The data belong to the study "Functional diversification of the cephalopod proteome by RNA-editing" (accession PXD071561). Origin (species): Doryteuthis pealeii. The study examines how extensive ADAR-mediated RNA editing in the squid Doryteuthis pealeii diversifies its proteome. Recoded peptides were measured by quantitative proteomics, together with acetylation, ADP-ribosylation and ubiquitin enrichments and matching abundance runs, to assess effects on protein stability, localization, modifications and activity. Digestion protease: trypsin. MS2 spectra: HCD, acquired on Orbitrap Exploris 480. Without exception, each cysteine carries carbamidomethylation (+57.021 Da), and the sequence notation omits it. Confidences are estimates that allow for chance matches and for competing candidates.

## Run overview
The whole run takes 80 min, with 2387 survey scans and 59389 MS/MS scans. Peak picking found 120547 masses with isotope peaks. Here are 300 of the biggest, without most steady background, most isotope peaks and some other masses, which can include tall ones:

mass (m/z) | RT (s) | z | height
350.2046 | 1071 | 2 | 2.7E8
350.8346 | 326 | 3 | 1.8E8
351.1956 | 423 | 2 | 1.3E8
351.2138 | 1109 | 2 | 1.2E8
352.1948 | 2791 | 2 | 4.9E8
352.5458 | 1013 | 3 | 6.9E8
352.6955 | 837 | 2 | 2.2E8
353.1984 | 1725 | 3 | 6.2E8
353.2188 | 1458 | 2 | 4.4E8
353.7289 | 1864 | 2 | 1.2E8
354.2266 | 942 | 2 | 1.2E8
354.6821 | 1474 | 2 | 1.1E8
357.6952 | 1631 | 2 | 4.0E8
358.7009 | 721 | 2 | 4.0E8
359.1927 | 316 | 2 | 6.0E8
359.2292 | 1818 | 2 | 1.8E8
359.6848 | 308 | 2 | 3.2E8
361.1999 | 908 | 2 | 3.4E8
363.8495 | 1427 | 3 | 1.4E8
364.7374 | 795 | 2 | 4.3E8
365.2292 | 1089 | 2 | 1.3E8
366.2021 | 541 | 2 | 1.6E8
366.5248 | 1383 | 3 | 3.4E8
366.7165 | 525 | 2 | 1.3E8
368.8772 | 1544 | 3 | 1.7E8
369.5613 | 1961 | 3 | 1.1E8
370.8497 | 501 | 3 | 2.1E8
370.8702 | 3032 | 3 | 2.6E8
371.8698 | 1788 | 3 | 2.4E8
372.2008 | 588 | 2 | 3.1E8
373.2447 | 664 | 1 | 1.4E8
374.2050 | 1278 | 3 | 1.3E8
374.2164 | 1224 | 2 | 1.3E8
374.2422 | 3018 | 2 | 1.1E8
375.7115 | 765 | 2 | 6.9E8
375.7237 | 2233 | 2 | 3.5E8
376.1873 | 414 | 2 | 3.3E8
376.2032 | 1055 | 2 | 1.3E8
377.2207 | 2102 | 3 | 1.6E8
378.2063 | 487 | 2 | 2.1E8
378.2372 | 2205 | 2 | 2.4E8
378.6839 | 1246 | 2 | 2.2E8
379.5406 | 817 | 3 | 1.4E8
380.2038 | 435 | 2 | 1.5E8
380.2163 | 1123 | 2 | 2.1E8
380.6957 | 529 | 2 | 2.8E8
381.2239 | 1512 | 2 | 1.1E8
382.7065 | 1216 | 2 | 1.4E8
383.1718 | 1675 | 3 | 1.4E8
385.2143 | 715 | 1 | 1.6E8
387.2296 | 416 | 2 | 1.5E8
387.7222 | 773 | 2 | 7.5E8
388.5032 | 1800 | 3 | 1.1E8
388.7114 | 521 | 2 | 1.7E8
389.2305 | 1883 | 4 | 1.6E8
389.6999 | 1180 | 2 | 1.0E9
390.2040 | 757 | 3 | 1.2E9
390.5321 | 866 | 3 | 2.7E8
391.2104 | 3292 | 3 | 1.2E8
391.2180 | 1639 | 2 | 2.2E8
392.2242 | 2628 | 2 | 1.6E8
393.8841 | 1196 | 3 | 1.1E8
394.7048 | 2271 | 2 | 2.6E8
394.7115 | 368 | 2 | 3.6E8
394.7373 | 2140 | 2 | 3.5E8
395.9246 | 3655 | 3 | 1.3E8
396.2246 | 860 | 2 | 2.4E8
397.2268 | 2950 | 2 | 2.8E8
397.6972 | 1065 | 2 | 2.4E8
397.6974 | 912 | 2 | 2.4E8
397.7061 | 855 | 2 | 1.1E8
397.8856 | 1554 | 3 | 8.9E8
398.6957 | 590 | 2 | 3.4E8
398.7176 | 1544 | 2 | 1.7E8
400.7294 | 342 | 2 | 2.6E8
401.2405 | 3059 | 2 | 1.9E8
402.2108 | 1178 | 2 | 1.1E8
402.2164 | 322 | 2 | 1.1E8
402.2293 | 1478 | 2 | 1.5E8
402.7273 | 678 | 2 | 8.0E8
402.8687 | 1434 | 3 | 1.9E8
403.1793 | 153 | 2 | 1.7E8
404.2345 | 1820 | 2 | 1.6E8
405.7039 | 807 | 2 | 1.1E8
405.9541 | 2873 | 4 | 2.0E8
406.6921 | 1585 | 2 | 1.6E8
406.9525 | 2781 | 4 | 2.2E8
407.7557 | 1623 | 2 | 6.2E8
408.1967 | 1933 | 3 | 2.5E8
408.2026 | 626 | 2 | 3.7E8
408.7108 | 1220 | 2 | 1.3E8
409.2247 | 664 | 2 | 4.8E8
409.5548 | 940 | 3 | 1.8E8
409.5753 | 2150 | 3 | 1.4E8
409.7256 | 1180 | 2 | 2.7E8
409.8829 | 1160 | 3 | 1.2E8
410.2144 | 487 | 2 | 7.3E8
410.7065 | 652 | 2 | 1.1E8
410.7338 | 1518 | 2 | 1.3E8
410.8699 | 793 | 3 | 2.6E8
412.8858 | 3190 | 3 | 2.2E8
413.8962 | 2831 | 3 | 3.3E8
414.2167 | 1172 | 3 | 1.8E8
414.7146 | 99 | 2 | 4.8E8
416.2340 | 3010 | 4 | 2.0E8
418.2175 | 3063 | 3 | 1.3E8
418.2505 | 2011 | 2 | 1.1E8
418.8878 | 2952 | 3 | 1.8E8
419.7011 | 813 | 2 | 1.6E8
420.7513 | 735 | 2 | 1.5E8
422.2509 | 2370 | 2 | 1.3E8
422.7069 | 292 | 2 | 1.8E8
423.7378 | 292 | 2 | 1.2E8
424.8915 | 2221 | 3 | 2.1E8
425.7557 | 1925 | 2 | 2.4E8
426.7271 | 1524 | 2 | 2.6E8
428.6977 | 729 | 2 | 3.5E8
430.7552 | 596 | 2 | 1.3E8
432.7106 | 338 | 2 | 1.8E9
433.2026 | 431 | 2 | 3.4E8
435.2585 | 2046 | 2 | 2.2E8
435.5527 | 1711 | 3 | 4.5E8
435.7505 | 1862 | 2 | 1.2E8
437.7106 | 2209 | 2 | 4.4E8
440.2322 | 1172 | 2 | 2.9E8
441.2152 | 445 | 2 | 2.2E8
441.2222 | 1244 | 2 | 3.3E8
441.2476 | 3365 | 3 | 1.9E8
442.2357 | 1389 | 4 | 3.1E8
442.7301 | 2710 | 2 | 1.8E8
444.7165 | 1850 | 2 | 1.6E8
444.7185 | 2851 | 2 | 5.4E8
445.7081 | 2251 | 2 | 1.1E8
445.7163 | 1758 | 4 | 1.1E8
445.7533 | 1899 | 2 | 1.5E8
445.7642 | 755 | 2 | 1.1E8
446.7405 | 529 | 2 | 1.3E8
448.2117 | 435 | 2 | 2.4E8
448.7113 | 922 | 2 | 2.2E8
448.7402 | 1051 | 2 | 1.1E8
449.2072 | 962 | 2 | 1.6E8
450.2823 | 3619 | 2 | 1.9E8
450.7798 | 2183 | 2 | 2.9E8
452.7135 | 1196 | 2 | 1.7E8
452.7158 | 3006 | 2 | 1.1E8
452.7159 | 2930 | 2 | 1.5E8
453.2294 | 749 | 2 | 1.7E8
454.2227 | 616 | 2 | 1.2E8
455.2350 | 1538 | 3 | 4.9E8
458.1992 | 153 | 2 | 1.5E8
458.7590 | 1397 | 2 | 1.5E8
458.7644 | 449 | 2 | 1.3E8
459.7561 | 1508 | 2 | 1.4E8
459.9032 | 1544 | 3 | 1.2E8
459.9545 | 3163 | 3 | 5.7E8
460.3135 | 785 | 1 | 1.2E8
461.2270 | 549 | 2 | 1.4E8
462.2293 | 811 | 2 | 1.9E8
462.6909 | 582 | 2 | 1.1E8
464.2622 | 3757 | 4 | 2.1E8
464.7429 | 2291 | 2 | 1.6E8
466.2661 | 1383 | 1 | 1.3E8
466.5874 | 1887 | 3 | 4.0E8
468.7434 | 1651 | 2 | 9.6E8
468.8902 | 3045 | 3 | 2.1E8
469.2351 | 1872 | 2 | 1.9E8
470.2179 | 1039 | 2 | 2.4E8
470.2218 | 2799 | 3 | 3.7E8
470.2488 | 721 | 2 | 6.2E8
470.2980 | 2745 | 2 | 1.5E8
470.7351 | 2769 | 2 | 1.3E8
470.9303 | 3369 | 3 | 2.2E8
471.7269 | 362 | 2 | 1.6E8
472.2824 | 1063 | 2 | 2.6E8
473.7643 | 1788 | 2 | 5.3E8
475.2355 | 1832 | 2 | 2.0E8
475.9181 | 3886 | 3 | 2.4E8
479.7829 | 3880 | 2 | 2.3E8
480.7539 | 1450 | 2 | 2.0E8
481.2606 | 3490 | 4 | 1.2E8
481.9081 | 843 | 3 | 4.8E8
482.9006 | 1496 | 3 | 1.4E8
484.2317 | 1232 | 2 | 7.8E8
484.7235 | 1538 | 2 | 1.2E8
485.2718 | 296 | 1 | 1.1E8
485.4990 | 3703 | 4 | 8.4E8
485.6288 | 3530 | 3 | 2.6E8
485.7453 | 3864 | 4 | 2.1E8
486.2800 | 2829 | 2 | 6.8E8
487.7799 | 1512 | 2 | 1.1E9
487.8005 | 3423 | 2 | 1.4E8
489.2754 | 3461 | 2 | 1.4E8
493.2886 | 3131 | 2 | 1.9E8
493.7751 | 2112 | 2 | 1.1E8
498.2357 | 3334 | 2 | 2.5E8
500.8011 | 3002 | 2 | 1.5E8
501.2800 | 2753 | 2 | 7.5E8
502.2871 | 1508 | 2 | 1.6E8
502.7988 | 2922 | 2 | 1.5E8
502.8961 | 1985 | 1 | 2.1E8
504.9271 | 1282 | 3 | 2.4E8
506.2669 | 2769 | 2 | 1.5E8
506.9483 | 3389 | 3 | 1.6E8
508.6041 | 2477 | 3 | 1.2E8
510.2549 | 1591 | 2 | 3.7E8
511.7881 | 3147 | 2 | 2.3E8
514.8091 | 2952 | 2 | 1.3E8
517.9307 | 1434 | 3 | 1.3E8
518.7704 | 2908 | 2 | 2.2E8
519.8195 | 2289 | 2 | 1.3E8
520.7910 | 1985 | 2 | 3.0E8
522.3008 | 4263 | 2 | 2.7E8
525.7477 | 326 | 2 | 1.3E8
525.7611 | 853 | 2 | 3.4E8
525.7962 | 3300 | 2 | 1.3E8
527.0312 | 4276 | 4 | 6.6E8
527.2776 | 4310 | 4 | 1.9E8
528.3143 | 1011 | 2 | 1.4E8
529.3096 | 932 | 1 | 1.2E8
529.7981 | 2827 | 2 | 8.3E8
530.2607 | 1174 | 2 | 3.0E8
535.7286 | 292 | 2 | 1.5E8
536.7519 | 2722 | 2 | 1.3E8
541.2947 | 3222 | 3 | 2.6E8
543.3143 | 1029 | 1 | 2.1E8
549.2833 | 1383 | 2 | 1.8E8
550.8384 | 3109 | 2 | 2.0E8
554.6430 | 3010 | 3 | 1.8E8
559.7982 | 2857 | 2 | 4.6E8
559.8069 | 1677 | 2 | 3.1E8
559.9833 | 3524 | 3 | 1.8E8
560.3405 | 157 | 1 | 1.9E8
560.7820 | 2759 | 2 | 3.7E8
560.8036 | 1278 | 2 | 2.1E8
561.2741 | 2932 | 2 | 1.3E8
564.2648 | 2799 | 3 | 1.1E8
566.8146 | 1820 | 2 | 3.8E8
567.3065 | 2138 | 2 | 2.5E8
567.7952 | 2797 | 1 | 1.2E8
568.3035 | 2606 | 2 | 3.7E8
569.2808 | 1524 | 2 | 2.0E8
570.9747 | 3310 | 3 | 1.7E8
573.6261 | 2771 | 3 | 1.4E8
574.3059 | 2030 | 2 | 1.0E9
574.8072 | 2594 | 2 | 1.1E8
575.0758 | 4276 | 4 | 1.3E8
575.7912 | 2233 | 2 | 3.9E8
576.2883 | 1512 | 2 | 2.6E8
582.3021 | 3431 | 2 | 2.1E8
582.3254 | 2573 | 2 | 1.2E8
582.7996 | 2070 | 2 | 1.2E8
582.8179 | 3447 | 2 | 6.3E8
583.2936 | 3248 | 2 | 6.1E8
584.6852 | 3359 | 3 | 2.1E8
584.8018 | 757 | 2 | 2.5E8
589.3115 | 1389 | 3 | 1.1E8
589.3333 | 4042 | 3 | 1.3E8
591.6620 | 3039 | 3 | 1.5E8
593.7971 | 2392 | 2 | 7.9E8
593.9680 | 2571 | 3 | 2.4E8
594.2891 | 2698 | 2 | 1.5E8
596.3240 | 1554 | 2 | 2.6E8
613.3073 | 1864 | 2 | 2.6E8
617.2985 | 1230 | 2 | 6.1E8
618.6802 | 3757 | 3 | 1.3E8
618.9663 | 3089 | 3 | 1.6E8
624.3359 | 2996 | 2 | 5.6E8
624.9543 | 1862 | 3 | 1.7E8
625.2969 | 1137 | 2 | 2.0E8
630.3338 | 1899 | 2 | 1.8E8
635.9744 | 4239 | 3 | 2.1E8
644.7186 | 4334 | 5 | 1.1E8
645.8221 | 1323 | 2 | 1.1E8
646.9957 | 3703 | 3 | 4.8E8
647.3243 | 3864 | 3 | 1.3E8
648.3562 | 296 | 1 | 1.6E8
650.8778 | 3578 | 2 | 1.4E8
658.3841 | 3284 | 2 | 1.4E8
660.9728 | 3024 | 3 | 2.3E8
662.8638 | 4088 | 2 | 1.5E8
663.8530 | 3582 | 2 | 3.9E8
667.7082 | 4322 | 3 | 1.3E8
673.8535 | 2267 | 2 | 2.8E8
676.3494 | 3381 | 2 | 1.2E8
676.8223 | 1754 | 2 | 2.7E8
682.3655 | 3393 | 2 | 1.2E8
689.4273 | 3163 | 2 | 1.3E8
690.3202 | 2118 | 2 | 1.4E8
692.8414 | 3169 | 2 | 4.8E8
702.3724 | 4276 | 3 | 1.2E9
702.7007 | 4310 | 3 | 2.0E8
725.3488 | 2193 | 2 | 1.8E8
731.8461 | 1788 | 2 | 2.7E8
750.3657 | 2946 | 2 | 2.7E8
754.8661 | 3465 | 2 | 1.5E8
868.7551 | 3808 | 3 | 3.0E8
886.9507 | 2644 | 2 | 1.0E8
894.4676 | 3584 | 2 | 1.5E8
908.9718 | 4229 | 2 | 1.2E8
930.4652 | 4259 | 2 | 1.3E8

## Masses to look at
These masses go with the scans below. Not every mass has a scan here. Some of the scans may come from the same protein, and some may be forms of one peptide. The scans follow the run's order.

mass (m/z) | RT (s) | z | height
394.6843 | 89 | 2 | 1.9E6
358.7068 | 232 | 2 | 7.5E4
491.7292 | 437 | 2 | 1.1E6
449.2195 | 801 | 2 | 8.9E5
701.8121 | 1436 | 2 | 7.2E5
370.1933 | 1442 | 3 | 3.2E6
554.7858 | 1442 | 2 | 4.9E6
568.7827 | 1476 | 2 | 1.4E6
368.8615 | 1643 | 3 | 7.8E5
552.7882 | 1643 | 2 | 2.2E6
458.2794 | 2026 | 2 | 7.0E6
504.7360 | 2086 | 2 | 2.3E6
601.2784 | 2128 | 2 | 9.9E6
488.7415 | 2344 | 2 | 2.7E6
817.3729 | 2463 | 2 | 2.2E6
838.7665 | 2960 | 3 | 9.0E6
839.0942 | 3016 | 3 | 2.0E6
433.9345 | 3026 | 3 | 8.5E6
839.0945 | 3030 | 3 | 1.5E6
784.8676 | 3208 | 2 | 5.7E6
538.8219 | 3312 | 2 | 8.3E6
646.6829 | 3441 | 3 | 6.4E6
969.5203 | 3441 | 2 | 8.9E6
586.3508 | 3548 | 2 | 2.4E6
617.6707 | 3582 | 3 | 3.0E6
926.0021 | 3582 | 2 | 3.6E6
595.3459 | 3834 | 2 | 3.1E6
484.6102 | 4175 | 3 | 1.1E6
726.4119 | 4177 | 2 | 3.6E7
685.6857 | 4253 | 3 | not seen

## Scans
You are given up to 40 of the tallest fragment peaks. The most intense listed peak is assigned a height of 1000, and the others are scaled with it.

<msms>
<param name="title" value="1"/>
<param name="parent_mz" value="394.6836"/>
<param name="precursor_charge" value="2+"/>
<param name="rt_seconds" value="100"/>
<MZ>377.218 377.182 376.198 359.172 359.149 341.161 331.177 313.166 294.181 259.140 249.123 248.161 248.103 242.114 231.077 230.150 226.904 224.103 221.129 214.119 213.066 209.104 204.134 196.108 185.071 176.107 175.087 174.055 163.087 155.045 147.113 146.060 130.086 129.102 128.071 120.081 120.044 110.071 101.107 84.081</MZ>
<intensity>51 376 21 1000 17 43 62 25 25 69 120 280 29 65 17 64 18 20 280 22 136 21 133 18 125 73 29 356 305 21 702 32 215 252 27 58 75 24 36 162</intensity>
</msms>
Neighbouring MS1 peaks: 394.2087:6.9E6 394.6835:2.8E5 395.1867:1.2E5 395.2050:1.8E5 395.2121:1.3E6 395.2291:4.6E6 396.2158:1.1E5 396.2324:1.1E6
Candidate: none found

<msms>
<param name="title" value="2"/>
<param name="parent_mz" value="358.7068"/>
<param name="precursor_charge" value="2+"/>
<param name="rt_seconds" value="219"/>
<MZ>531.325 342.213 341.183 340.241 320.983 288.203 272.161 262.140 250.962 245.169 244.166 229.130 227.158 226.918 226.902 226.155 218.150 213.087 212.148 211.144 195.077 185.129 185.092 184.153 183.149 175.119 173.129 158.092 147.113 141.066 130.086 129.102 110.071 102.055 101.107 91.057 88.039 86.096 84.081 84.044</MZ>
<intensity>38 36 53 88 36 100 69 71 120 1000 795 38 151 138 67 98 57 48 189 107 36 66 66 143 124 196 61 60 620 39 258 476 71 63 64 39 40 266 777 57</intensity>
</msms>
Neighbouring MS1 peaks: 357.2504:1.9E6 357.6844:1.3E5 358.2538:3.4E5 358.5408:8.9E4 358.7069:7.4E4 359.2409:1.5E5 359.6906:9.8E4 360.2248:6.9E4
Candidate: unassigned

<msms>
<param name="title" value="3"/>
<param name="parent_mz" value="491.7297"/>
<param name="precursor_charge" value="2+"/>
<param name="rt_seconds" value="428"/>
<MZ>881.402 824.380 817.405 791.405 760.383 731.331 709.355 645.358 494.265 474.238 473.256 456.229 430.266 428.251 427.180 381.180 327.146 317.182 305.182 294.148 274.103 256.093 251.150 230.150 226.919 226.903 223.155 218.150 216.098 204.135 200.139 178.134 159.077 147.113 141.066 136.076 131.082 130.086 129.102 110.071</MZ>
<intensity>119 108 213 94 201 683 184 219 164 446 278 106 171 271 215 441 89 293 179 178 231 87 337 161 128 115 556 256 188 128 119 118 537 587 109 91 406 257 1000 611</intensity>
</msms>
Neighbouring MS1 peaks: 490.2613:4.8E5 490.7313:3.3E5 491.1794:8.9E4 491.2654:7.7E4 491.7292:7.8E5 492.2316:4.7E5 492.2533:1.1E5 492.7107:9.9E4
Candidate: TGDSQISM(ox)K
Match confidence: high, 99%
Could also be: none in contention
Interpreted peaks: 129.102 -> y1-H2O, 130.086 -> y1-NH3, 131.082 -> a2, 141.066 -> b2-H2O, 147.113 -> y1, 159.077 -> b2, 230.150 -> y2-CH4SO, 256.093 -> b3-H2O, 274.103 -> b3, 294.148 -> y2, 317.182 -> y3-CH4SO, 381.180 -> y3, 430.266 -> y4-CH4SO, 494.265 -> y4, 645.358 -> y6-CH4SO, 709.355 -> y6, 760.383 -> y7-CH4SO, 817.405 -> y8-CH4SO, 824.380 -> y7, 881.402 -> y8

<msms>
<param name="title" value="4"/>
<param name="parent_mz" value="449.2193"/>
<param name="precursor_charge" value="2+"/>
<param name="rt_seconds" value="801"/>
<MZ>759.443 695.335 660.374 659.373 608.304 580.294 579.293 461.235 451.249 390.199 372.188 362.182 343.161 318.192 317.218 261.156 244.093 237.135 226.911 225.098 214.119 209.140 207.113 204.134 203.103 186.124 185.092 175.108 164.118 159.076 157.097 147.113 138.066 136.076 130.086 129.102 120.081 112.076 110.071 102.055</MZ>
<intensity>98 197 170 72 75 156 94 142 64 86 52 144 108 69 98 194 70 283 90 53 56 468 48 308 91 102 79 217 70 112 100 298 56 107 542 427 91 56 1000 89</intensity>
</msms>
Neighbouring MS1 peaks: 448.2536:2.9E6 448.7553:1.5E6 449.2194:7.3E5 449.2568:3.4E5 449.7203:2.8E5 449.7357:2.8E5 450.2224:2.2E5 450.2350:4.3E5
Candidate: TTSFAEGGK
Match confidence: high, 99%
Could also be: none in contention
Interpreted peaks: 102.055 -> immonium E, 120.081 -> immonium F, 129.102 -> y1-H2O, 130.086 -> y1-NH3, 147.113 -> y1, 175.108 -> a2, 185.092 -> b2-H2O, 186.124 -> y2-H2O, 203.103 -> b2, 204.134 -> y2, 244.093 -> int(EGG), 261.156 -> y3, 372.188 -> y4-H2O, 390.199 -> y4, 461.235 -> y5, 608.304 -> y6, 695.335 -> y7

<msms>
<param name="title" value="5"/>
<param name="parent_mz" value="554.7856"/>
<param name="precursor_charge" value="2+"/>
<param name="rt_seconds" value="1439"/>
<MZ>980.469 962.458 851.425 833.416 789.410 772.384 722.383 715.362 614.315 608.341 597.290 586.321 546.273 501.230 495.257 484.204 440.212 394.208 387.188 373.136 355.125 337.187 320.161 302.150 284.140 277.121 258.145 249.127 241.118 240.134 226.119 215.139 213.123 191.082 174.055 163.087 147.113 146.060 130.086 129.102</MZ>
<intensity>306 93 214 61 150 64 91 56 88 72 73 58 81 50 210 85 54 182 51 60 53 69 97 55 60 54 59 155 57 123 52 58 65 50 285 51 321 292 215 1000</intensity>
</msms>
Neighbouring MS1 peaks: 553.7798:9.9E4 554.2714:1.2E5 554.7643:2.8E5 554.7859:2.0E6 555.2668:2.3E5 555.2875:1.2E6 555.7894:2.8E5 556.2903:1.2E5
Candidate: KEENLTGW(kyn)K
Match confidence: fairly high, 90%
Could also be: none in contention
Interpreted peaks: 129.102 -> y1-H2O, 130.086 -> y1-NH3, 147.113 -> y1, 215.139 -> int(LT), 240.134 -> b2-H2O, 241.118 -> b2-NH3, 258.145 -> b2, 320.161 -> y2-NH3, 337.187 -> y2, 355.125 -> int(EEN-H2O), 373.136 -> int(EEN), 387.188 -> b3, 394.208 -> y3, 484.204 -> b4-NH3, 495.257 -> y4, 501.230 -> b4, 546.273 -> prec-NH3++, 586.321 -> a5, 597.290 -> b5-NH3, 608.341 -> y5, 614.315 -> b5, 715.362 -> b6, 722.383 -> y6, 772.384 -> b7, 833.416 -> y7-H2O, 851.425 -> y7, 962.458 -> b8, 980.469 -> y8

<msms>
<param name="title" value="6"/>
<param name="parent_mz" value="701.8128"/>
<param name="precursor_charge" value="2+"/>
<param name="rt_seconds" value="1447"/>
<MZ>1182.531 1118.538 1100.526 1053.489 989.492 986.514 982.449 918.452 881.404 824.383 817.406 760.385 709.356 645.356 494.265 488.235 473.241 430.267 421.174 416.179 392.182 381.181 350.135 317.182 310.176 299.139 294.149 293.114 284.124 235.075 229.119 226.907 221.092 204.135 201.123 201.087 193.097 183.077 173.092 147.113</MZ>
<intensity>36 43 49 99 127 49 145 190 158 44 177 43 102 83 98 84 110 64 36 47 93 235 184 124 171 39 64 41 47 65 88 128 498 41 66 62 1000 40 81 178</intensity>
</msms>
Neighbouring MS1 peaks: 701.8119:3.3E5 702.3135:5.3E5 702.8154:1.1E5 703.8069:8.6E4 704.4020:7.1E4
Compared with scan 3, the neutral mass is about 420.17 Da heavier. Shared peaks include scan 3's y1, y2, y3, y4, y6, y7 and y8.
Candidate: GYEATGDSQISM(ox)K
Match confidence: high, 99%
Could also be: none in contention
Interpreted peaks: 147.113 -> y1, 173.092 -> int(AT), 183.077 -> int(EA-H2O), 193.097 -> a2, 201.087 -> int(EA), 201.123 -> int(IS), 221.092 -> b2, 235.075 -> int(SM(ox)), 293.114 -> int(YE), 294.149 -> y2, 317.182 -> y3-CH4SO, 350.135 -> b3, 381.181 -> y3, 421.174 -> b4, 430.267 -> y4-CH4SO, 494.265 -> y4, 645.356 -> y6-CH4SO, 709.356 -> y6, 760.385 -> y7-CH4SO, 817.406 -> y8-CH4SO, 824.383 -> y7, 881.404 -> y8, 918.452 -> y9-CH4SO, 982.449 -> y9, 989.492 -> y10-CH4SO, 1053.489 -> y10, 1118.538 -> y11-CH4SO, 1182.531 -> y11

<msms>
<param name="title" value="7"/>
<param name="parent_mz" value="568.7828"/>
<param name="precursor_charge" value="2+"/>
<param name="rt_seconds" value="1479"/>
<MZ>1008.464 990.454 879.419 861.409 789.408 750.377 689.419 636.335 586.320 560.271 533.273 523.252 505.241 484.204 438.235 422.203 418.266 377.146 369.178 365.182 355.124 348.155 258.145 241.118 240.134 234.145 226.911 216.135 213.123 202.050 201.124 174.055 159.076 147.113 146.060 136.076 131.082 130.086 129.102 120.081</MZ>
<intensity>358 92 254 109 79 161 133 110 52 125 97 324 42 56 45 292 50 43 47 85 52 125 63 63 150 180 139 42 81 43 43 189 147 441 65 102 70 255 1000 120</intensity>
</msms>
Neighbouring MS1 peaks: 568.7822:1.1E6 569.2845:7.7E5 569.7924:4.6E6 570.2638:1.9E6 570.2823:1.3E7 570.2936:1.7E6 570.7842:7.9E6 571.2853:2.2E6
Compared with scan 5, the neutral mass is about 27.99 Da heavier. Shared peaks include that scan's b2 and y1. Moved by the same mass: that scan's b8 to 990.454, y2 to 365.182, y3 to 422.203, y4 to 523.252, y5 to 636.335.
Candidate: KEENLTGW(diox)K
Match confidence: fairly high, 90%
Could also be: none in contention
Interpreted peaks: 129.102 -> y1-H2O, 130.086 -> y1-NH3, 131.082 -> int(TG-CO), 147.113 -> y1, 159.076 -> int(TG), 240.134 -> b2-H2O, 241.118 -> b2-NH3, 258.145 -> b2, 348.155 -> y2-NH3, 365.182 -> y2, 369.178 -> b3-H2O, 377.146 -> int(TGW(diox)), 422.203 -> y3, 484.204 -> b4-NH3, 505.241 -> y4-H2O, 523.252 -> y4, 560.271 -> prec-NH3++, 636.335 -> y5, 750.377 -> y6, 861.409 -> y7-H2O, 879.419 -> y7, 990.454 -> b8, 1008.464 -> y8

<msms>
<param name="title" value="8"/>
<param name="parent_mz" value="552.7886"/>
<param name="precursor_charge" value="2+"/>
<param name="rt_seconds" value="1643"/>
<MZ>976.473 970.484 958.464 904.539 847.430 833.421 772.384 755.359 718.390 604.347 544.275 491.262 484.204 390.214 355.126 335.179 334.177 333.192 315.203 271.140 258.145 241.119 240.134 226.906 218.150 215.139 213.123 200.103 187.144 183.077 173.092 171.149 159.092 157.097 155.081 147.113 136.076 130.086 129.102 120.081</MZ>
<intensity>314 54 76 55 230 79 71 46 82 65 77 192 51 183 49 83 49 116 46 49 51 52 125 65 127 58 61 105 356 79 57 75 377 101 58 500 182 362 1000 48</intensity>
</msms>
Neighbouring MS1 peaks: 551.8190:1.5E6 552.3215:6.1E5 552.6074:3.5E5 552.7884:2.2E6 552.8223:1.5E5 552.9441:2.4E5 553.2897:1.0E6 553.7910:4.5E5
Against scan 5, this peptide measures about 3.99 Da lighter. The peaks in common include that scan's b2, b7 and y1. Shifted by that mass: that scan's b8 to 958.464, y2 to 333.192, y3 to 390.214, y4 to 491.262, y5 to 604.347.
Candidate: KEENLTGWK
Match confidence: high, 99%
Could also be: none in contention
Interpreted peaks: 129.102 -> y1-H2O, 130.086 -> y1-NH3, 147.113 -> y1, 159.092 -> immonium W, 187.144 -> int(LT-CO), 215.139 -> int(LT), 240.134 -> b2-H2O, 241.119 -> b2-NH3, 258.145 -> b2, 333.192 -> y2, 390.214 -> y3, 484.204 -> b4-NH3, 491.262 -> y4, 544.275 -> prec-NH3++, 604.347 -> y5, 718.390 -> y6, 755.359 -> b7-NH3, 772.384 -> b7, 847.430 -> y7, 958.464 -> b8, 976.473 -> y8

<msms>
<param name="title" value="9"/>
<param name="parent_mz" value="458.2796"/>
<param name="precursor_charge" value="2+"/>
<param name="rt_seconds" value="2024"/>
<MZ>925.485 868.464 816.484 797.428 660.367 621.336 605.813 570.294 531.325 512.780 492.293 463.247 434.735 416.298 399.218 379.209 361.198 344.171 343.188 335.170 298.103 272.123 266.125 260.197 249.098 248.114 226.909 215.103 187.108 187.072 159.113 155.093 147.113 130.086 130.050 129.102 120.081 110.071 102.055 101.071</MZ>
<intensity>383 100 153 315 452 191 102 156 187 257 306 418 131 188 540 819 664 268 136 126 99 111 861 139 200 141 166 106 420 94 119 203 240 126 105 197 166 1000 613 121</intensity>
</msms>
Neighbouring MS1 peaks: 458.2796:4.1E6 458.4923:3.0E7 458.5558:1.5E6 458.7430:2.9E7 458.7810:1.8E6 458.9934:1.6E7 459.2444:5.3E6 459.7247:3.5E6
Candidate: none found

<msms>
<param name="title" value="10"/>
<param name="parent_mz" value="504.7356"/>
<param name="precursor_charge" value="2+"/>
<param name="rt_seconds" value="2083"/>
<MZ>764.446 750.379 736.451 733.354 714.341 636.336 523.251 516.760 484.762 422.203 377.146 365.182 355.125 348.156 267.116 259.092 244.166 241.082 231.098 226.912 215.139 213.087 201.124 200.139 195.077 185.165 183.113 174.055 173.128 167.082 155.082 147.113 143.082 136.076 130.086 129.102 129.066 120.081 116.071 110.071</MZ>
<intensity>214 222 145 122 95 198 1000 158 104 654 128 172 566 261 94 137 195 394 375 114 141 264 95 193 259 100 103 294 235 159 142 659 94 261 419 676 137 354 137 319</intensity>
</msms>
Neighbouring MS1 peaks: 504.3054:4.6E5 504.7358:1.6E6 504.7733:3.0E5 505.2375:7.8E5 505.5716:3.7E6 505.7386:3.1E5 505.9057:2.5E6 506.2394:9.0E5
Relative to scan 7, this peptide measures about 128.09 Da lighter. The peaks in common include that scan's y1, y2, y3, y4, y5 and y6.
Candidate: EENLTGW(diox)K
Match confidence: fairly high, 90%
Could also be: none in contention
Interpreted peaks: 129.102 -> y1-H2O, 130.086 -> y1-NH3, 147.113 -> y1, 215.139 -> int(LT), 231.098 -> a2, 241.082 -> b2-H2O, 259.092 -> b2, 348.156 -> y2-NH3, 355.125 -> b3-H2O, 365.182 -> y2, 377.146 -> int(TGW(diox)), 422.203 -> y3, 523.251 -> y4, 636.336 -> y5, 733.354 -> y6-NH3, 750.379 -> y6

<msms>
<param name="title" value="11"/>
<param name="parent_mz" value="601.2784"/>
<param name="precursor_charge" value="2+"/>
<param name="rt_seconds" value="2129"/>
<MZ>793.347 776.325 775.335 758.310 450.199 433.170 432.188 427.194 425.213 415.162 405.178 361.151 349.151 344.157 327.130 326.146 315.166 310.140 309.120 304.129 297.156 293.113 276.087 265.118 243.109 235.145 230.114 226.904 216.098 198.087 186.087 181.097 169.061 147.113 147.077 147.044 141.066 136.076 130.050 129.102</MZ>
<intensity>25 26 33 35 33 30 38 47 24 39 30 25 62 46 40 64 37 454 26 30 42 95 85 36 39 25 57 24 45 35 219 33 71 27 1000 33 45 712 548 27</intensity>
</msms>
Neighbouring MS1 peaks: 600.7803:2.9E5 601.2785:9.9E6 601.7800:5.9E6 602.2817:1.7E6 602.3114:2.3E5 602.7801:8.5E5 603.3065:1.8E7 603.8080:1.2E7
Candidate: ANYTQNTVYQ
Match confidence: high, 99%
Could also be: none in contention
Interpreted peaks: 130.050 -> y1-NH3, 136.076 -> immonium Y, 147.077 -> y1, 169.061 -> b2-NH3, 186.087 -> b2, 198.087 -> int(NT-H2O), 216.098 -> int(NT), 230.114 -> int(TQ), 243.109 -> int(QN), 265.118 -> int(YT), 293.113 -> y2-NH3, 297.156 -> int(NTV-H2O), 310.140 -> y2, 315.166 -> int(NTV), 326.146 -> int(TQN-H2O), 344.157 -> int(TQN), 349.151 -> b3, 432.188 -> b4-H2O, 433.170 -> b4-NH3, 450.199 -> b4, 775.335 -> b7-H2O, 776.325 -> b7-NH3, 793.347 -> b7

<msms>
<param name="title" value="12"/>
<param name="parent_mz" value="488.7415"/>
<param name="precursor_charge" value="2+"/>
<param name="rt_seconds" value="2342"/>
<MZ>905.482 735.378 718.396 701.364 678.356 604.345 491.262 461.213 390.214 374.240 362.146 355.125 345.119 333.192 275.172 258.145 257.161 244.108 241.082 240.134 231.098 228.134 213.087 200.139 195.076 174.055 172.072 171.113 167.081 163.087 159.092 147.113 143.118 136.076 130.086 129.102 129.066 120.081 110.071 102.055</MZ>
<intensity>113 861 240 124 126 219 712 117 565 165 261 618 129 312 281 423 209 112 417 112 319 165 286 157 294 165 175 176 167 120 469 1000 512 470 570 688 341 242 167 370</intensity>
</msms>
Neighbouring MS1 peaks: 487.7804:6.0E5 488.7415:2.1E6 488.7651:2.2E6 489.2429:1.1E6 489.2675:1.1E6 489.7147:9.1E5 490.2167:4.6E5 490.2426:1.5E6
Against scan 10, this peptide measures about 31.99 Da lighter. Shared peaks include that scan's y1. Shifted by that mass: that scan's y2 to 333.192, y3 to 390.214, y4 to 491.262, y5 to 604.345.
Candidate: EENLTGWK
Match confidence: high, 99%
Could also be: none in contention
Interpreted peaks: 102.055 -> a1, 129.102 -> y1-H2O, 130.086 -> y1-NH3, 147.113 -> y1, 159.092 -> immonium W, 200.139 -> int(NL-CO), 228.134 -> int(NL), 231.098 -> a2, 241.082 -> b2-H2O, 244.108 -> int(GW), 333.192 -> y2, 355.125 -> b3-H2O, 390.214 -> y3, 491.262 -> y4, 604.345 -> y5, 701.364 -> y6-NH3

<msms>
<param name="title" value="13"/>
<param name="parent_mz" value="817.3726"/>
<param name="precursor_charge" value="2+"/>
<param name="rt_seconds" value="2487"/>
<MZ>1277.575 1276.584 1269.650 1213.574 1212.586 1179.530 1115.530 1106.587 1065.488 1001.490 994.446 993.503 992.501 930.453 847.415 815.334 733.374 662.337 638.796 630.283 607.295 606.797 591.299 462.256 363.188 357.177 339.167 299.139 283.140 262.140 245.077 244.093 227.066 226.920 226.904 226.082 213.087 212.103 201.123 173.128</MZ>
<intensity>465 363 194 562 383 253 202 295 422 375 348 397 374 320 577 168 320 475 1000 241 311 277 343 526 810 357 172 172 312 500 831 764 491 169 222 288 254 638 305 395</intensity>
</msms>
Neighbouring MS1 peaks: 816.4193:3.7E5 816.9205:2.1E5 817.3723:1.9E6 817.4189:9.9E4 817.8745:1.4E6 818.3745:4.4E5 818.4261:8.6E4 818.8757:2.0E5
Candidate: unidentified

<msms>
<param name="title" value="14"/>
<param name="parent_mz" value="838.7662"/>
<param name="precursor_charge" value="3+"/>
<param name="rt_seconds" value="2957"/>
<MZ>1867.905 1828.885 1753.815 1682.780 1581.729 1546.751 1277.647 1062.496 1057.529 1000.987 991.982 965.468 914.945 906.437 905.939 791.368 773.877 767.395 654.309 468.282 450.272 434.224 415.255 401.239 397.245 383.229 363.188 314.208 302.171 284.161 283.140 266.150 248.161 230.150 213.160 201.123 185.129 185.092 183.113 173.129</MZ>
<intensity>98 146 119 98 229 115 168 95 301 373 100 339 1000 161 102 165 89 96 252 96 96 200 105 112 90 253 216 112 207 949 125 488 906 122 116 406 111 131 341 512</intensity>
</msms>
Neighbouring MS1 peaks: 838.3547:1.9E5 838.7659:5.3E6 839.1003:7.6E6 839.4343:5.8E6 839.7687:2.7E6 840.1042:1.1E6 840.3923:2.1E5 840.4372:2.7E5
Candidate: VTTVLATPGQGPDRPQEIGYADTK
Match confidence: high, 99%
Could also be: none in contention
Interpreted peaks: 173.129 -> a2, 183.113 -> b2-H2O, 185.129 -> int(LA), 201.123 -> b2, 213.160 -> int(VL), 230.150 -> y2-H2O, 248.161 -> y2, 283.140 -> int(PGQ), 284.161 -> b3-H2O, 302.171 -> b3, 314.208 -> int(TVL), 363.188 -> y3, 383.229 -> b4-H2O, 401.239 -> b4, 415.255 -> int(TTVL), 434.224 -> y4, 654.309 -> y6, 767.395 -> y7, 773.877 -> y14++, 905.939 -> y17-H2O++, 906.437 -> y17-NH3++, 914.945 -> y17++, 965.468 -> y18++, 991.982 -> y19-H2O++, 1000.987 -> y19++, 1057.529 -> y20++, 1277.647 -> y11, 1546.751 -> y14, 1828.885 -> y17

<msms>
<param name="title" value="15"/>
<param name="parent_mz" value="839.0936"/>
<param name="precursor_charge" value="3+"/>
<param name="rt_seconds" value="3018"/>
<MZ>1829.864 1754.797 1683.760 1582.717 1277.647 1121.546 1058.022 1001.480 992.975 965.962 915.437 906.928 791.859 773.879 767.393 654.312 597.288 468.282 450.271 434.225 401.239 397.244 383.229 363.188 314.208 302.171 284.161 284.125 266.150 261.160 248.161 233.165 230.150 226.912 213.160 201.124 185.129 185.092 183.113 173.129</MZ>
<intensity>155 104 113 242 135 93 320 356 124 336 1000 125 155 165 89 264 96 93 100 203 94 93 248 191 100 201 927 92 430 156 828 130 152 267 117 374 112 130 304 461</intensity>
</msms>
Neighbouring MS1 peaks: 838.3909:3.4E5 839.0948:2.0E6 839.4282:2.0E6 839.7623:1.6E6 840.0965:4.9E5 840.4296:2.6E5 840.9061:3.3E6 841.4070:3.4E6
Relative to scan 14, this peptide measures about 0.98 Da heavier. Recurring here: scan 14's b4, y2, y3, y4, y6, y7, y11 and y14++. Shifted by that mass, divided by the ion's charge: scan 14's y17 to 1829.864, y17++ to 915.437, y18++ to 965.962, y19++ to 1001.480, y20++ to 1058.022.
Candidate: VTTVLATPGQ(deam)GPDRPQEIGYADTK
Match confidence: fairly high, 95%
Could also be: none in contention
Interpreted peaks: 173.129 -> a2, 183.113 -> b2-H2O, 185.129 -> int(LA), 201.124 -> b2, 213.160 -> int(VL), 230.150 -> y2-H2O, 248.161 -> y2, 284.125 -> int(PGQ(deam)), 284.161 -> b3-H2O, 302.171 -> b3, 314.208 -> int(TVL), 363.188 -> y3, 383.229 -> b4-H2O, 401.239 -> b4, 434.225 -> y4, 597.288 -> y5, 654.312 -> y6, 767.393 -> y7, 773.879 -> y14++, 906.928 -> y17-NH3++, 915.437 -> y17++, 965.962 -> y18++, 992.975 -> y19-NH3++, 1001.480 -> y19++, 1058.022 -> y20++, 1121.546 -> y10, 1277.647 -> y11, 1829.864 -> y17

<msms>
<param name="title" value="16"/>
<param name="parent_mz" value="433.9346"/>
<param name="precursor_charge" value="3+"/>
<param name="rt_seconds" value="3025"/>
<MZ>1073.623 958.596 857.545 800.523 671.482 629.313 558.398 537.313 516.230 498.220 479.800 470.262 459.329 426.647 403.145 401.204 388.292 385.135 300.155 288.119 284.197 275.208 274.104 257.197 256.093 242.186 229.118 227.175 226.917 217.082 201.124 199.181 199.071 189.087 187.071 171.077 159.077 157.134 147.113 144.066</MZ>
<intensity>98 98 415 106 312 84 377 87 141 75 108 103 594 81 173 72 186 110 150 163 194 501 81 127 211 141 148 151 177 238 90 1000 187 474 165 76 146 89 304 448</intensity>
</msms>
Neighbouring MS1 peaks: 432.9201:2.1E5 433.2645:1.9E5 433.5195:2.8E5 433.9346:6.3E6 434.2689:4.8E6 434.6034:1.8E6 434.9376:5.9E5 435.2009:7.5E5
Candidate: LIDTGELVAIKK
Match confidence: high, 99%
Could also be: none in contention
Interpreted peaks: 147.113 -> y1, 159.077 -> int(TG), 187.071 -> int(GE), 189.087 -> int(DT-CO), 199.071 -> int(DT-H2O), 199.181 -> a2, 201.124 -> int(ID-CO), 217.082 -> int(DT), 227.175 -> b2, 229.118 -> int(ID), 242.186 -> int(IK), 256.093 -> int(DTG-H2O), 257.197 -> y2-H2O, 274.104 -> int(DTG), 275.208 -> y2, 284.197 -> int(LVA), 288.119 -> int(TGE), 300.155 -> int(GEL), 388.292 -> y3, 401.204 -> int(TGEL), 403.145 -> int(DTGE), 459.329 -> y4, 479.800 -> y9++, 537.313 -> y10++, 558.398 -> y5, 629.313 -> b6, 671.482 -> y6, 800.523 -> y7, 857.545 -> y8, 958.596 -> y9, 1073.623 -> y10

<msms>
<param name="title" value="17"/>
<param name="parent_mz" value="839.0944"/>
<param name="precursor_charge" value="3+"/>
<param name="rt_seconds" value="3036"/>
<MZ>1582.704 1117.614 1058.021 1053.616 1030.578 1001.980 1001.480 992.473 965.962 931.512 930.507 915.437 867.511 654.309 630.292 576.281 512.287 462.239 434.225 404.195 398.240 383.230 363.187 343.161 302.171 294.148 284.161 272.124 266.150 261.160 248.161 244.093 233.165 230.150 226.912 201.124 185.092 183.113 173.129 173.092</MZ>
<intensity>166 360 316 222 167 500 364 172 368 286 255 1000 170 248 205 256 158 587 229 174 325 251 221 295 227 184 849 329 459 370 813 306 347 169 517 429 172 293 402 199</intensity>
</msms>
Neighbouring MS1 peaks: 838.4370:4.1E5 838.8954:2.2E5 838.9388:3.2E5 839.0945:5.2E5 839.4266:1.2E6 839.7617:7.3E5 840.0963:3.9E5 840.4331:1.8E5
Candidate: VTTVLATPGQ(deam)GPDRPQEIGYADTK
Match confidence: low, 45%
Could also be: VTTVLATPGQGPDRPQ(deam)EIGYADTK, low, 40%
Interpreted peaks, taking the likeliest candidate: 173.092 -> y3-H2O++, 173.129 -> a2, 183.113 -> b2-H2O, 201.124 -> b2, 230.150 -> y2-H2O, 244.093 -> int(GQ(deam)G), 248.161 -> y2, 284.161 -> b3-H2O, 302.171 -> b3, 363.187 -> y3, 383.230 -> b4-H2O, 434.225 -> y4, 654.309 -> y6, 915.437 -> y17++, 965.962 -> y18++, 992.473 -> y19-H2O++, 1001.480 -> y19++, 1001.980 -> y19++ M+1, 1058.021 -> y20++

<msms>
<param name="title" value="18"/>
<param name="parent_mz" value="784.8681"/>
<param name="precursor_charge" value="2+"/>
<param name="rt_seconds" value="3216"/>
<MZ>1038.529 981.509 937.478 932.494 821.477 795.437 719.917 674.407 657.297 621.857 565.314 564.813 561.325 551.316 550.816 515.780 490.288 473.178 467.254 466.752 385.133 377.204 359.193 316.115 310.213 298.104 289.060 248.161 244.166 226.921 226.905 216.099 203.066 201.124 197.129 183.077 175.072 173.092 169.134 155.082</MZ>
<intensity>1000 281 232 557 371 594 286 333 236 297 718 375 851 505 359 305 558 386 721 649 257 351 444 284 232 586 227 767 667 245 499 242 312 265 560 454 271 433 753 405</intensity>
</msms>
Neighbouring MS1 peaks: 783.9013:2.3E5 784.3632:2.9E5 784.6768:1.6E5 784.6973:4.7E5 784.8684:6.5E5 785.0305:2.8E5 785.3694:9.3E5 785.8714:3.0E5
Candidate: EADSQGCFIALETK
Match confidence: high, 99%
Could also be: none in contention
Interpreted peaks: 173.092 -> a2, 183.077 -> b2-H2O, 248.161 -> y2, 298.104 -> b3-H2O, 316.115 -> b3, 359.193 -> y3-H2O, 377.204 -> y3, 385.133 -> b4-H2O, 490.288 -> y4, 561.325 -> y5, 674.407 -> y6, 821.477 -> y7, 981.509 -> y8, 1038.529 -> y9

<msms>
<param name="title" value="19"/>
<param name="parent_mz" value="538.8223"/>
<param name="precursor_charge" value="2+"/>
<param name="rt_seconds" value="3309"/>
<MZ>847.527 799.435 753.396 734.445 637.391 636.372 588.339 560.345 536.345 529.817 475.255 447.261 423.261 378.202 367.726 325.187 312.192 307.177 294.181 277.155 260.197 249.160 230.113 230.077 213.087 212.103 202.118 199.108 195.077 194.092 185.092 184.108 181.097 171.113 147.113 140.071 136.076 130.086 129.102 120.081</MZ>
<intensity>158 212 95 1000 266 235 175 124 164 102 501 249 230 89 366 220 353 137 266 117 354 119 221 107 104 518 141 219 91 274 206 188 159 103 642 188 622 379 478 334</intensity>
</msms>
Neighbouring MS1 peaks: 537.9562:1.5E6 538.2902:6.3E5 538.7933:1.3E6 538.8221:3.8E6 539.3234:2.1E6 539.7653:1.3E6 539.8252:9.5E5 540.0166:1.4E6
Candidate: QTIPTLYIK
Match confidence: high, 99%
Could also be: none in contention
Interpreted peaks: 129.102 -> y1-H2O, 130.086 -> y1-NH3, 136.076 -> immonium Y, 147.113 -> y1, 171.113 -> int(PT-CO), 181.097 -> int(PT-H2O), 199.108 -> int(PT), 202.118 -> a2, 212.103 -> b2-H2O, 213.087 -> b2-NH3, 230.113 -> b2, 249.160 -> int(LY-CO), 260.197 -> y2, 277.155 -> int(LY), 294.181 -> int(TIP-H2O), 312.192 -> int(TIP), 325.187 -> b3-H2O, 367.726 -> y6++, 378.202 -> int(TLY), 423.261 -> y3, 475.255 -> int(PTLY), 529.817 -> prec-H2O++, 536.345 -> y4, 588.339 -> int(PTLYI), 636.372 -> b6-H2O, 637.391 -> y5, 734.445 -> y6, 799.435 -> b7-H2O, 847.527 -> y7

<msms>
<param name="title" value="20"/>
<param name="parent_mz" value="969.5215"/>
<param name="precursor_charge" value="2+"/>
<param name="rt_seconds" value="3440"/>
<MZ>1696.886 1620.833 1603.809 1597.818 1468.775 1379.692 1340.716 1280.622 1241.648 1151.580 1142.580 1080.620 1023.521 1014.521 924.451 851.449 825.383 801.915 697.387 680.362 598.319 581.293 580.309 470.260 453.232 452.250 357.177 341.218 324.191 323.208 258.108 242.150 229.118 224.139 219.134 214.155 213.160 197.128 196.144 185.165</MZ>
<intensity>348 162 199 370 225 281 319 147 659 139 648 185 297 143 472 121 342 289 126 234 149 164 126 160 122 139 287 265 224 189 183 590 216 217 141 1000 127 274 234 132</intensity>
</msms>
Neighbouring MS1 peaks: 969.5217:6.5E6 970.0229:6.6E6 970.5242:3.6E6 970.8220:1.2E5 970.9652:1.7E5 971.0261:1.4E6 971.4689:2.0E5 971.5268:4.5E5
Candidate: QIVEQVVGARPNEAEVLS
Match confidence: high, 99%
Could also be: none in contention
Interpreted peaks: 185.165 -> int(IV-CO), 213.160 -> int(IV), 214.155 -> a2, 219.134 -> y2, 224.139 -> b2-H2O, 229.118 -> int(VE), 242.150 -> b2, 258.108 -> int(EQ), 323.208 -> b3-H2O, 324.191 -> b3-NH3, 341.218 -> b3, 357.177 -> int(VEQ), 452.250 -> b4-H2O, 453.232 -> b4-NH3, 470.260 -> b4, 580.309 -> b5-H2O, 581.293 -> b5-NH3, 598.319 -> b5, 680.362 -> b6-NH3, 697.387 -> b6, 801.915 -> b15-H2O++, 851.449 -> b16-H2O++, 1014.521 -> y9, 1080.620 -> b10, 1142.580 -> y11, 1241.648 -> y12, 1340.716 -> y13, 1468.775 -> y14, 1597.818 -> y15, 1603.809 -> b15-NH3, 1620.833 -> b15, 1696.886 -> y16

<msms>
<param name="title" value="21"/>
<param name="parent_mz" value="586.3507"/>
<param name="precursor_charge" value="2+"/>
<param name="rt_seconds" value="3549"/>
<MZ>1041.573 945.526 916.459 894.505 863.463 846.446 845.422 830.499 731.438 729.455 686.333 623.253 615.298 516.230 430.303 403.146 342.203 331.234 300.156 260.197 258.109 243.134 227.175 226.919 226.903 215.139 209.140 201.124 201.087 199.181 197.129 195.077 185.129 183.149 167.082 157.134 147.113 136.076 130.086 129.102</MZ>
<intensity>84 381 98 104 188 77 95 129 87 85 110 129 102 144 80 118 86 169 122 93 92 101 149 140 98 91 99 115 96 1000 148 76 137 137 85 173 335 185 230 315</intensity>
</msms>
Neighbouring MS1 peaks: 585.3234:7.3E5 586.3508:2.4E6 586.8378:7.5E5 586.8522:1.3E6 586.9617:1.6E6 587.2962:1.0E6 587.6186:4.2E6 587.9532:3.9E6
Compared with scan 16, this peptide measures about 128.10 Da lighter. Shared peaks include that scan's b2 and y1. Moved by the same mass: that scan's y3 to 260.197 (y2 here), y4 to 331.234 (y3 here), y5 to 430.303 (y4 here), y8 to 729.455 (y7 here), y9 to 830.499 (y8 here).
Candidate: LIDTGELVAIK
Match confidence: high, 99%
Could also be: none in contention
Interpreted peaks: 129.102 -> y1-H2O, 130.086 -> y1-NH3, 147.113 -> y1, 157.134 -> int(AI-CO), 185.129 -> int(AI), 199.181 -> a2, 215.139 -> int(EL-CO), 227.175 -> b2, 243.134 -> int(EL), 260.197 -> y2, 300.156 -> int(GEL), 331.234 -> y3, 342.203 -> b3, 403.146 -> int(DTGE), 430.303 -> y4, 729.455 -> y7, 830.499 -> y8, 945.526 -> y9

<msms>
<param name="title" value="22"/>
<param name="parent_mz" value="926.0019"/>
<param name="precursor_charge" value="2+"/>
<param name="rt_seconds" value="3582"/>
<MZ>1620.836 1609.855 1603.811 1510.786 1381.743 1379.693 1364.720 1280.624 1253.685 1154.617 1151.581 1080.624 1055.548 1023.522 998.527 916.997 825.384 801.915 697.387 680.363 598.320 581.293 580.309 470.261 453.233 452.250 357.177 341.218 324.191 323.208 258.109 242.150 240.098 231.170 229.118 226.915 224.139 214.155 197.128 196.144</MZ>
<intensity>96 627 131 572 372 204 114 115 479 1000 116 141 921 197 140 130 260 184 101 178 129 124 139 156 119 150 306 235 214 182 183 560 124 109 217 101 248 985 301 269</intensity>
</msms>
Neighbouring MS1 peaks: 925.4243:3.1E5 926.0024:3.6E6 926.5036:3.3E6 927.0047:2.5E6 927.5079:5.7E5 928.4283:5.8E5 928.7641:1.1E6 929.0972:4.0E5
Relative to scan 20, this peptide measures about 87.04 Da lighter. The peaks in common include scan 20's b2, b3, b4, b5, b6, b10 and b15. Moved by the same mass: that scan's y11 to 1055.548 (y10 here), y12 to 1154.617 (y11 here), y13 to 1253.685 (y12 here), y14 to 1381.743 (y13 here), y15 to 1510.786 (y14 here).
Candidate: QIVEQVVGARPNEAEVL
Match confidence: high, 99%
Could also be: none in contention
Interpreted peaks: 214.155 -> a2, 224.139 -> b2-H2O, 229.118 -> int(VE), 231.170 -> y2, 240.098 -> int(EQ-H2O), 242.150 -> b2, 258.109 -> int(EQ), 323.208 -> b3-H2O, 324.191 -> b3-NH3, 341.218 -> b3, 357.177 -> int(VEQ), 452.250 -> b4-H2O, 453.233 -> b4-NH3, 470.261 -> b4, 580.309 -> b5-H2O, 581.293 -> b5-NH3, 598.320 -> b5, 680.363 -> b6-NH3, 697.387 -> b6, 801.915 -> b15-H2O++, 916.997 -> prec-H2O++, 998.527 -> y9, 1055.548 -> y10, 1080.624 -> b10, 1154.617 -> y11, 1253.685 -> y12, 1364.720 -> y13-NH3, 1381.743 -> y13, 1510.786 -> y14, 1603.811 -> b15-NH3, 1609.855 -> y15, 1620.836 -> b15

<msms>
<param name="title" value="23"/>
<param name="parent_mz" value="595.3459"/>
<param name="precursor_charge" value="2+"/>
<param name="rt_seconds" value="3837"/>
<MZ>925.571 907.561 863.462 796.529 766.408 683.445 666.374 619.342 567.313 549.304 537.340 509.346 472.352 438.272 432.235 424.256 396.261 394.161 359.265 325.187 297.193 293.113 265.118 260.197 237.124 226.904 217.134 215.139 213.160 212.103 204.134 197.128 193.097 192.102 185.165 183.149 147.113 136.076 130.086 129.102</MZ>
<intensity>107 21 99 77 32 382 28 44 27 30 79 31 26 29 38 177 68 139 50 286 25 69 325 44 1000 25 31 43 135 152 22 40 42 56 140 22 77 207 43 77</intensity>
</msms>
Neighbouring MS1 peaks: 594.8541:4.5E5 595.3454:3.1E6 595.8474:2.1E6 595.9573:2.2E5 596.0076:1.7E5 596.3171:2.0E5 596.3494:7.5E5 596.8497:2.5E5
Candidate: TYEIPNLVLK
Match confidence: high, 99%
Could also be: none in contention
Interpreted peaks: 129.102 -> y1-H2O, 130.086 -> y1-NH3, 136.076 -> immonium Y, 147.113 -> y1, 185.165 -> int(LV-CO), 212.103 -> int(PN), 213.160 -> int(LV), 237.124 -> a2, 260.197 -> y2, 265.118 -> b2, 293.113 -> int(YE), 325.187 -> int(IPN), 359.265 -> y3, 394.161 -> b3, 424.256 -> int(PNLV), 438.272 -> int(IPNL), 472.352 -> y4, 537.340 -> int(PNLVL), 683.445 -> y6, 796.529 -> y7, 907.561 -> y8-H2O, 925.571 -> y8

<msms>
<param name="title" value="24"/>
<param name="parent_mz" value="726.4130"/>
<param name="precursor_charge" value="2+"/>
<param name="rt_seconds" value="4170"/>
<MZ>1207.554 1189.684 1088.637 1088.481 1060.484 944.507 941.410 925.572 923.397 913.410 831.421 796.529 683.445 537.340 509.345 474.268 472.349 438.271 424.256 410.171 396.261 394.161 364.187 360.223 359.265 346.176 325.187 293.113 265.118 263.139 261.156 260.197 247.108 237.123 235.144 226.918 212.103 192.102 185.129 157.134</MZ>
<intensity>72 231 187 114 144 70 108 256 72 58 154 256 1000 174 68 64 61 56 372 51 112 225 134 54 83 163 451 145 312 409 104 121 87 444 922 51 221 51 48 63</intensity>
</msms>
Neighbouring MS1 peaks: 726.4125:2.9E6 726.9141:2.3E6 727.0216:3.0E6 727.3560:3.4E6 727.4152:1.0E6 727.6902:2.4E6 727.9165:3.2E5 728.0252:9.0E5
Relative to scan 23, this peptide measures about 262.13 Da heavier. Recurring here: that scan's y2, y3, y4, y6, y7 and y8.
Candidate: VYTYEIPNLVLK
Match confidence: high, 99%
Could also be: none in contention
Interpreted peaks: 212.103 -> int(PN), 235.144 -> a2, 237.123 -> int(YT-CO), 247.108 -> int(YT-H2O), 260.197 -> y2, 263.139 -> b2, 265.118 -> int(YT), 293.113 -> int(YE), 325.187 -> int(IPN), 346.176 -> b3-H2O, 359.265 -> y3, 364.187 -> b3, 394.161 -> int(TYE), 424.256 -> int(PNLV), 438.271 -> int(IPNL), 472.349 -> y4, 537.340 -> int(PNLVL), 683.445 -> y6, 796.529 -> y7, 925.572 -> y8, 1088.637 -> y9, 1189.684 -> y10

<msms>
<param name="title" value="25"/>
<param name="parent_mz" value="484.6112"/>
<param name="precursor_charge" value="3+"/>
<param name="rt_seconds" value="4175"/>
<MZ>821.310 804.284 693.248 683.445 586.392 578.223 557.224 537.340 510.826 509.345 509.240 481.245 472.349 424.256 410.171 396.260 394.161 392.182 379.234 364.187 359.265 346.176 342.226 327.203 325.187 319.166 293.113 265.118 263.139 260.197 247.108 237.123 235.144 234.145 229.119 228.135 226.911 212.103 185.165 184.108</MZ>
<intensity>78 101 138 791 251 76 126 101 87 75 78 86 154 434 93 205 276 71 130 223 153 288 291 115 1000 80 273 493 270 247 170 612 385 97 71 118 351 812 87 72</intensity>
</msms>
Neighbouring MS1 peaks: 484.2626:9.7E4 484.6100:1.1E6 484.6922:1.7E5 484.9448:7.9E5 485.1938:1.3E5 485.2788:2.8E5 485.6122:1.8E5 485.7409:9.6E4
Same neutral mass as scan 24, in a different charge state and at about the same time. Recurring here: that scan's b2, b3, y2, y3, y4 and y6.
Candidate: VYTYEIPNLVLK
Match confidence: high, 99%
Could also be: none in contention
Interpreted peaks: 235.144 -> a2, 260.197 -> y2, 263.139 -> b2, 325.187 -> int(IPN), 327.203 -> int(NLV), 342.226 -> y6++, 346.176 -> b3-H2O, 359.265 -> y3, 364.187 -> b3, 394.161 -> int(TYE), 424.256 -> int(PNLV), 472.349 -> y4, 509.240 -> b4-H2O, 537.340 -> int(PNLVL), 557.224 -> int(YTYE), 586.392 -> y5, 683.445 -> y6

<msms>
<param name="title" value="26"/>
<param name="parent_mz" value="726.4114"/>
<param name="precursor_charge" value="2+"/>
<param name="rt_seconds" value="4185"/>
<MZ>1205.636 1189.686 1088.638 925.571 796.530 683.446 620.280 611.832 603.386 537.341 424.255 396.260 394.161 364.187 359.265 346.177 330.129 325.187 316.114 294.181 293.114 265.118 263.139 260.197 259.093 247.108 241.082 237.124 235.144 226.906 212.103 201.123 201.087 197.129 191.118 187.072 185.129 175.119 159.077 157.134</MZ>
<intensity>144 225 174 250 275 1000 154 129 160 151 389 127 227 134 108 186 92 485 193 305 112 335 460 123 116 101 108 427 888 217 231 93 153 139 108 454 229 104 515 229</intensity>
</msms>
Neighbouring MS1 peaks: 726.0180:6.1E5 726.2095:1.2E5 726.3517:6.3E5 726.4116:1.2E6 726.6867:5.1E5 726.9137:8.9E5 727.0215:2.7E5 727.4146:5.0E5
Same precursor as scan 24 and at about the same time. Recurring here: scan 24's b3, y2, y3, y6, y7, y8, y9 and y10.
Candidate: VYTYEIPNLVLK
Match confidence: high, 99%
Could also be: none in contention
Interpreted peaks: 235.144 -> a2, 260.197 -> y2, 263.139 -> b2, 325.187 -> int(IPN), 346.177 -> b3-H2O, 359.265 -> y3, 364.187 -> b3, 394.161 -> int(TYE), 424.255 -> int(PNLV), 537.341 -> int(PNLVL), 683.446 -> y6, 796.530 -> y7, 925.571 -> y8, 1088.638 -> y9, 1189.686 -> y10

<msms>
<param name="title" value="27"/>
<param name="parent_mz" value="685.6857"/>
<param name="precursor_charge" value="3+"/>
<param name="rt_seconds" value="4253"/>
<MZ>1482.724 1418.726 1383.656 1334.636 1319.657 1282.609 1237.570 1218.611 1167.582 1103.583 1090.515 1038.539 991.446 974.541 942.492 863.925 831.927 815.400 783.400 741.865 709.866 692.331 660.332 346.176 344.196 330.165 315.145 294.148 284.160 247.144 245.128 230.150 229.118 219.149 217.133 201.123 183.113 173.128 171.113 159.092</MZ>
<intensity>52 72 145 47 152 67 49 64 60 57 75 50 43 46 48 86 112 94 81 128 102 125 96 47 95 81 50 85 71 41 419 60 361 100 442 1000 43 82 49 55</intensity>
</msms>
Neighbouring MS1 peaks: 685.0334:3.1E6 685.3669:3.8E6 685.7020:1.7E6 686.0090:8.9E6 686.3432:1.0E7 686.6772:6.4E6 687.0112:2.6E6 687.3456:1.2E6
Candidate: unidentified

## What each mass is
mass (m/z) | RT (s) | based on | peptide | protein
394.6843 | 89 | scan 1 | not assigned | -
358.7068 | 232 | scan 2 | not assigned | -
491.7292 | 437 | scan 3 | TGDSQISM(ox)K | 70 kDa neurofilament protein (Q01241)
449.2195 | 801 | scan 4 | TTSFAEGGK | GSK3
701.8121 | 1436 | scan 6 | GYEATGDSQISM(ox)K | 70 kDa neurofilament protein (Q01241)
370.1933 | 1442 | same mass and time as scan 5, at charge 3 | KEENLTGW(kyn)K | 70 kDa neurofilament protein (Q01241)
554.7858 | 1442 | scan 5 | KEENLTGW(kyn)K | 70 kDa neurofilament protein (Q01241)
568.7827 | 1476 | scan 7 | KEENLTGW(diox)K | 70 kDa neurofilament protein (Q01241)
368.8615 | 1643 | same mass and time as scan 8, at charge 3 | KEENLTGWK | 70 kDa neurofilament protein (Q01241)
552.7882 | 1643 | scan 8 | KEENLTGWK | 70 kDa neurofilament protein (Q01241)
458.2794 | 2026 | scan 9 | not assigned | -
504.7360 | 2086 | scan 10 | EENLTGW(diox)K | 70 kDa neurofilament protein (Q01241)
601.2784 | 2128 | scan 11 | ANYTQNTVYQ | 70 kDa neurofilament protein (Q01241)
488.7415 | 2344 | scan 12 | EENLTGWK | 70 kDa neurofilament protein (Q01241)
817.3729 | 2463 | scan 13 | not assigned | -
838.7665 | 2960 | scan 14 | VTTVLATPGQGPDRPQEIGYADTK | GSK3
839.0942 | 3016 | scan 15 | VTTVLATPGQ(deam)GPDRPQEIGYADTK | GSK3
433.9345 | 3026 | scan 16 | LIDTGELVAIKK | GSK3
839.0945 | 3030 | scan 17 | VTTVLATPGQ(deam)GPDRPQEIGYADTK (site uncertain) | GSK3
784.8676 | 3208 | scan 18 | EADSQGCFIALETK | 70 kDa neurofilament protein (Q01241)
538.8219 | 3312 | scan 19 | QTIPTLYIK | GSK3
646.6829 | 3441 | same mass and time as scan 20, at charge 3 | QIVEQVVGARPNEAEVLS | 70 kDa neurofilament protein (Q01241)
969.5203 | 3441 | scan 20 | QIVEQVVGARPNEAEVLS | 70 kDa neurofilament protein (Q01241)
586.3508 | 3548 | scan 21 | LIDTGELVAIK | GSK3
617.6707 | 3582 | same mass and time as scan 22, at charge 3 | QIVEQVVGARPNEAEVL | 70 kDa neurofilament protein (Q01241)
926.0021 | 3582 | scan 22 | QIVEQVVGARPNEAEVL | 70 kDa neurofilament protein (Q01241)
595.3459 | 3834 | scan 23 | TYEIPNLVLK | 70 kDa neurofilament protein (Q01241)
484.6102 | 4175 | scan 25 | VYTYEIPNLVLK | 70 kDa neurofilament protein (Q01241)
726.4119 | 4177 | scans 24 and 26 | VYTYEIPNLVLK | 70 kDa neurofilament protein (Q01241)
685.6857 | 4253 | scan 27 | not assigned | -

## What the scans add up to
- Scans 3, 5, 6, 7, 8, 10, 11, 12, 18, 20, 22, 23, 24, 25 and 26: 10 peptides of 70 kDa neurofilament protein (Q01241, Doryteuthis pealeii). These scans cover residues 453-470, 479-491, 515-537, 547-558 and 606-615 of its 615 residues.
- Scans 4, 14, 15, 16, 17, 19 and 21: 5 peptides of Glycogen synthase kinase 3 (GSK3, A0A8E6P5B8, Doryteuthis pealeii). These scans cover residues 7-15, 38-61, 76-87 and 152-160 of its 427 residues.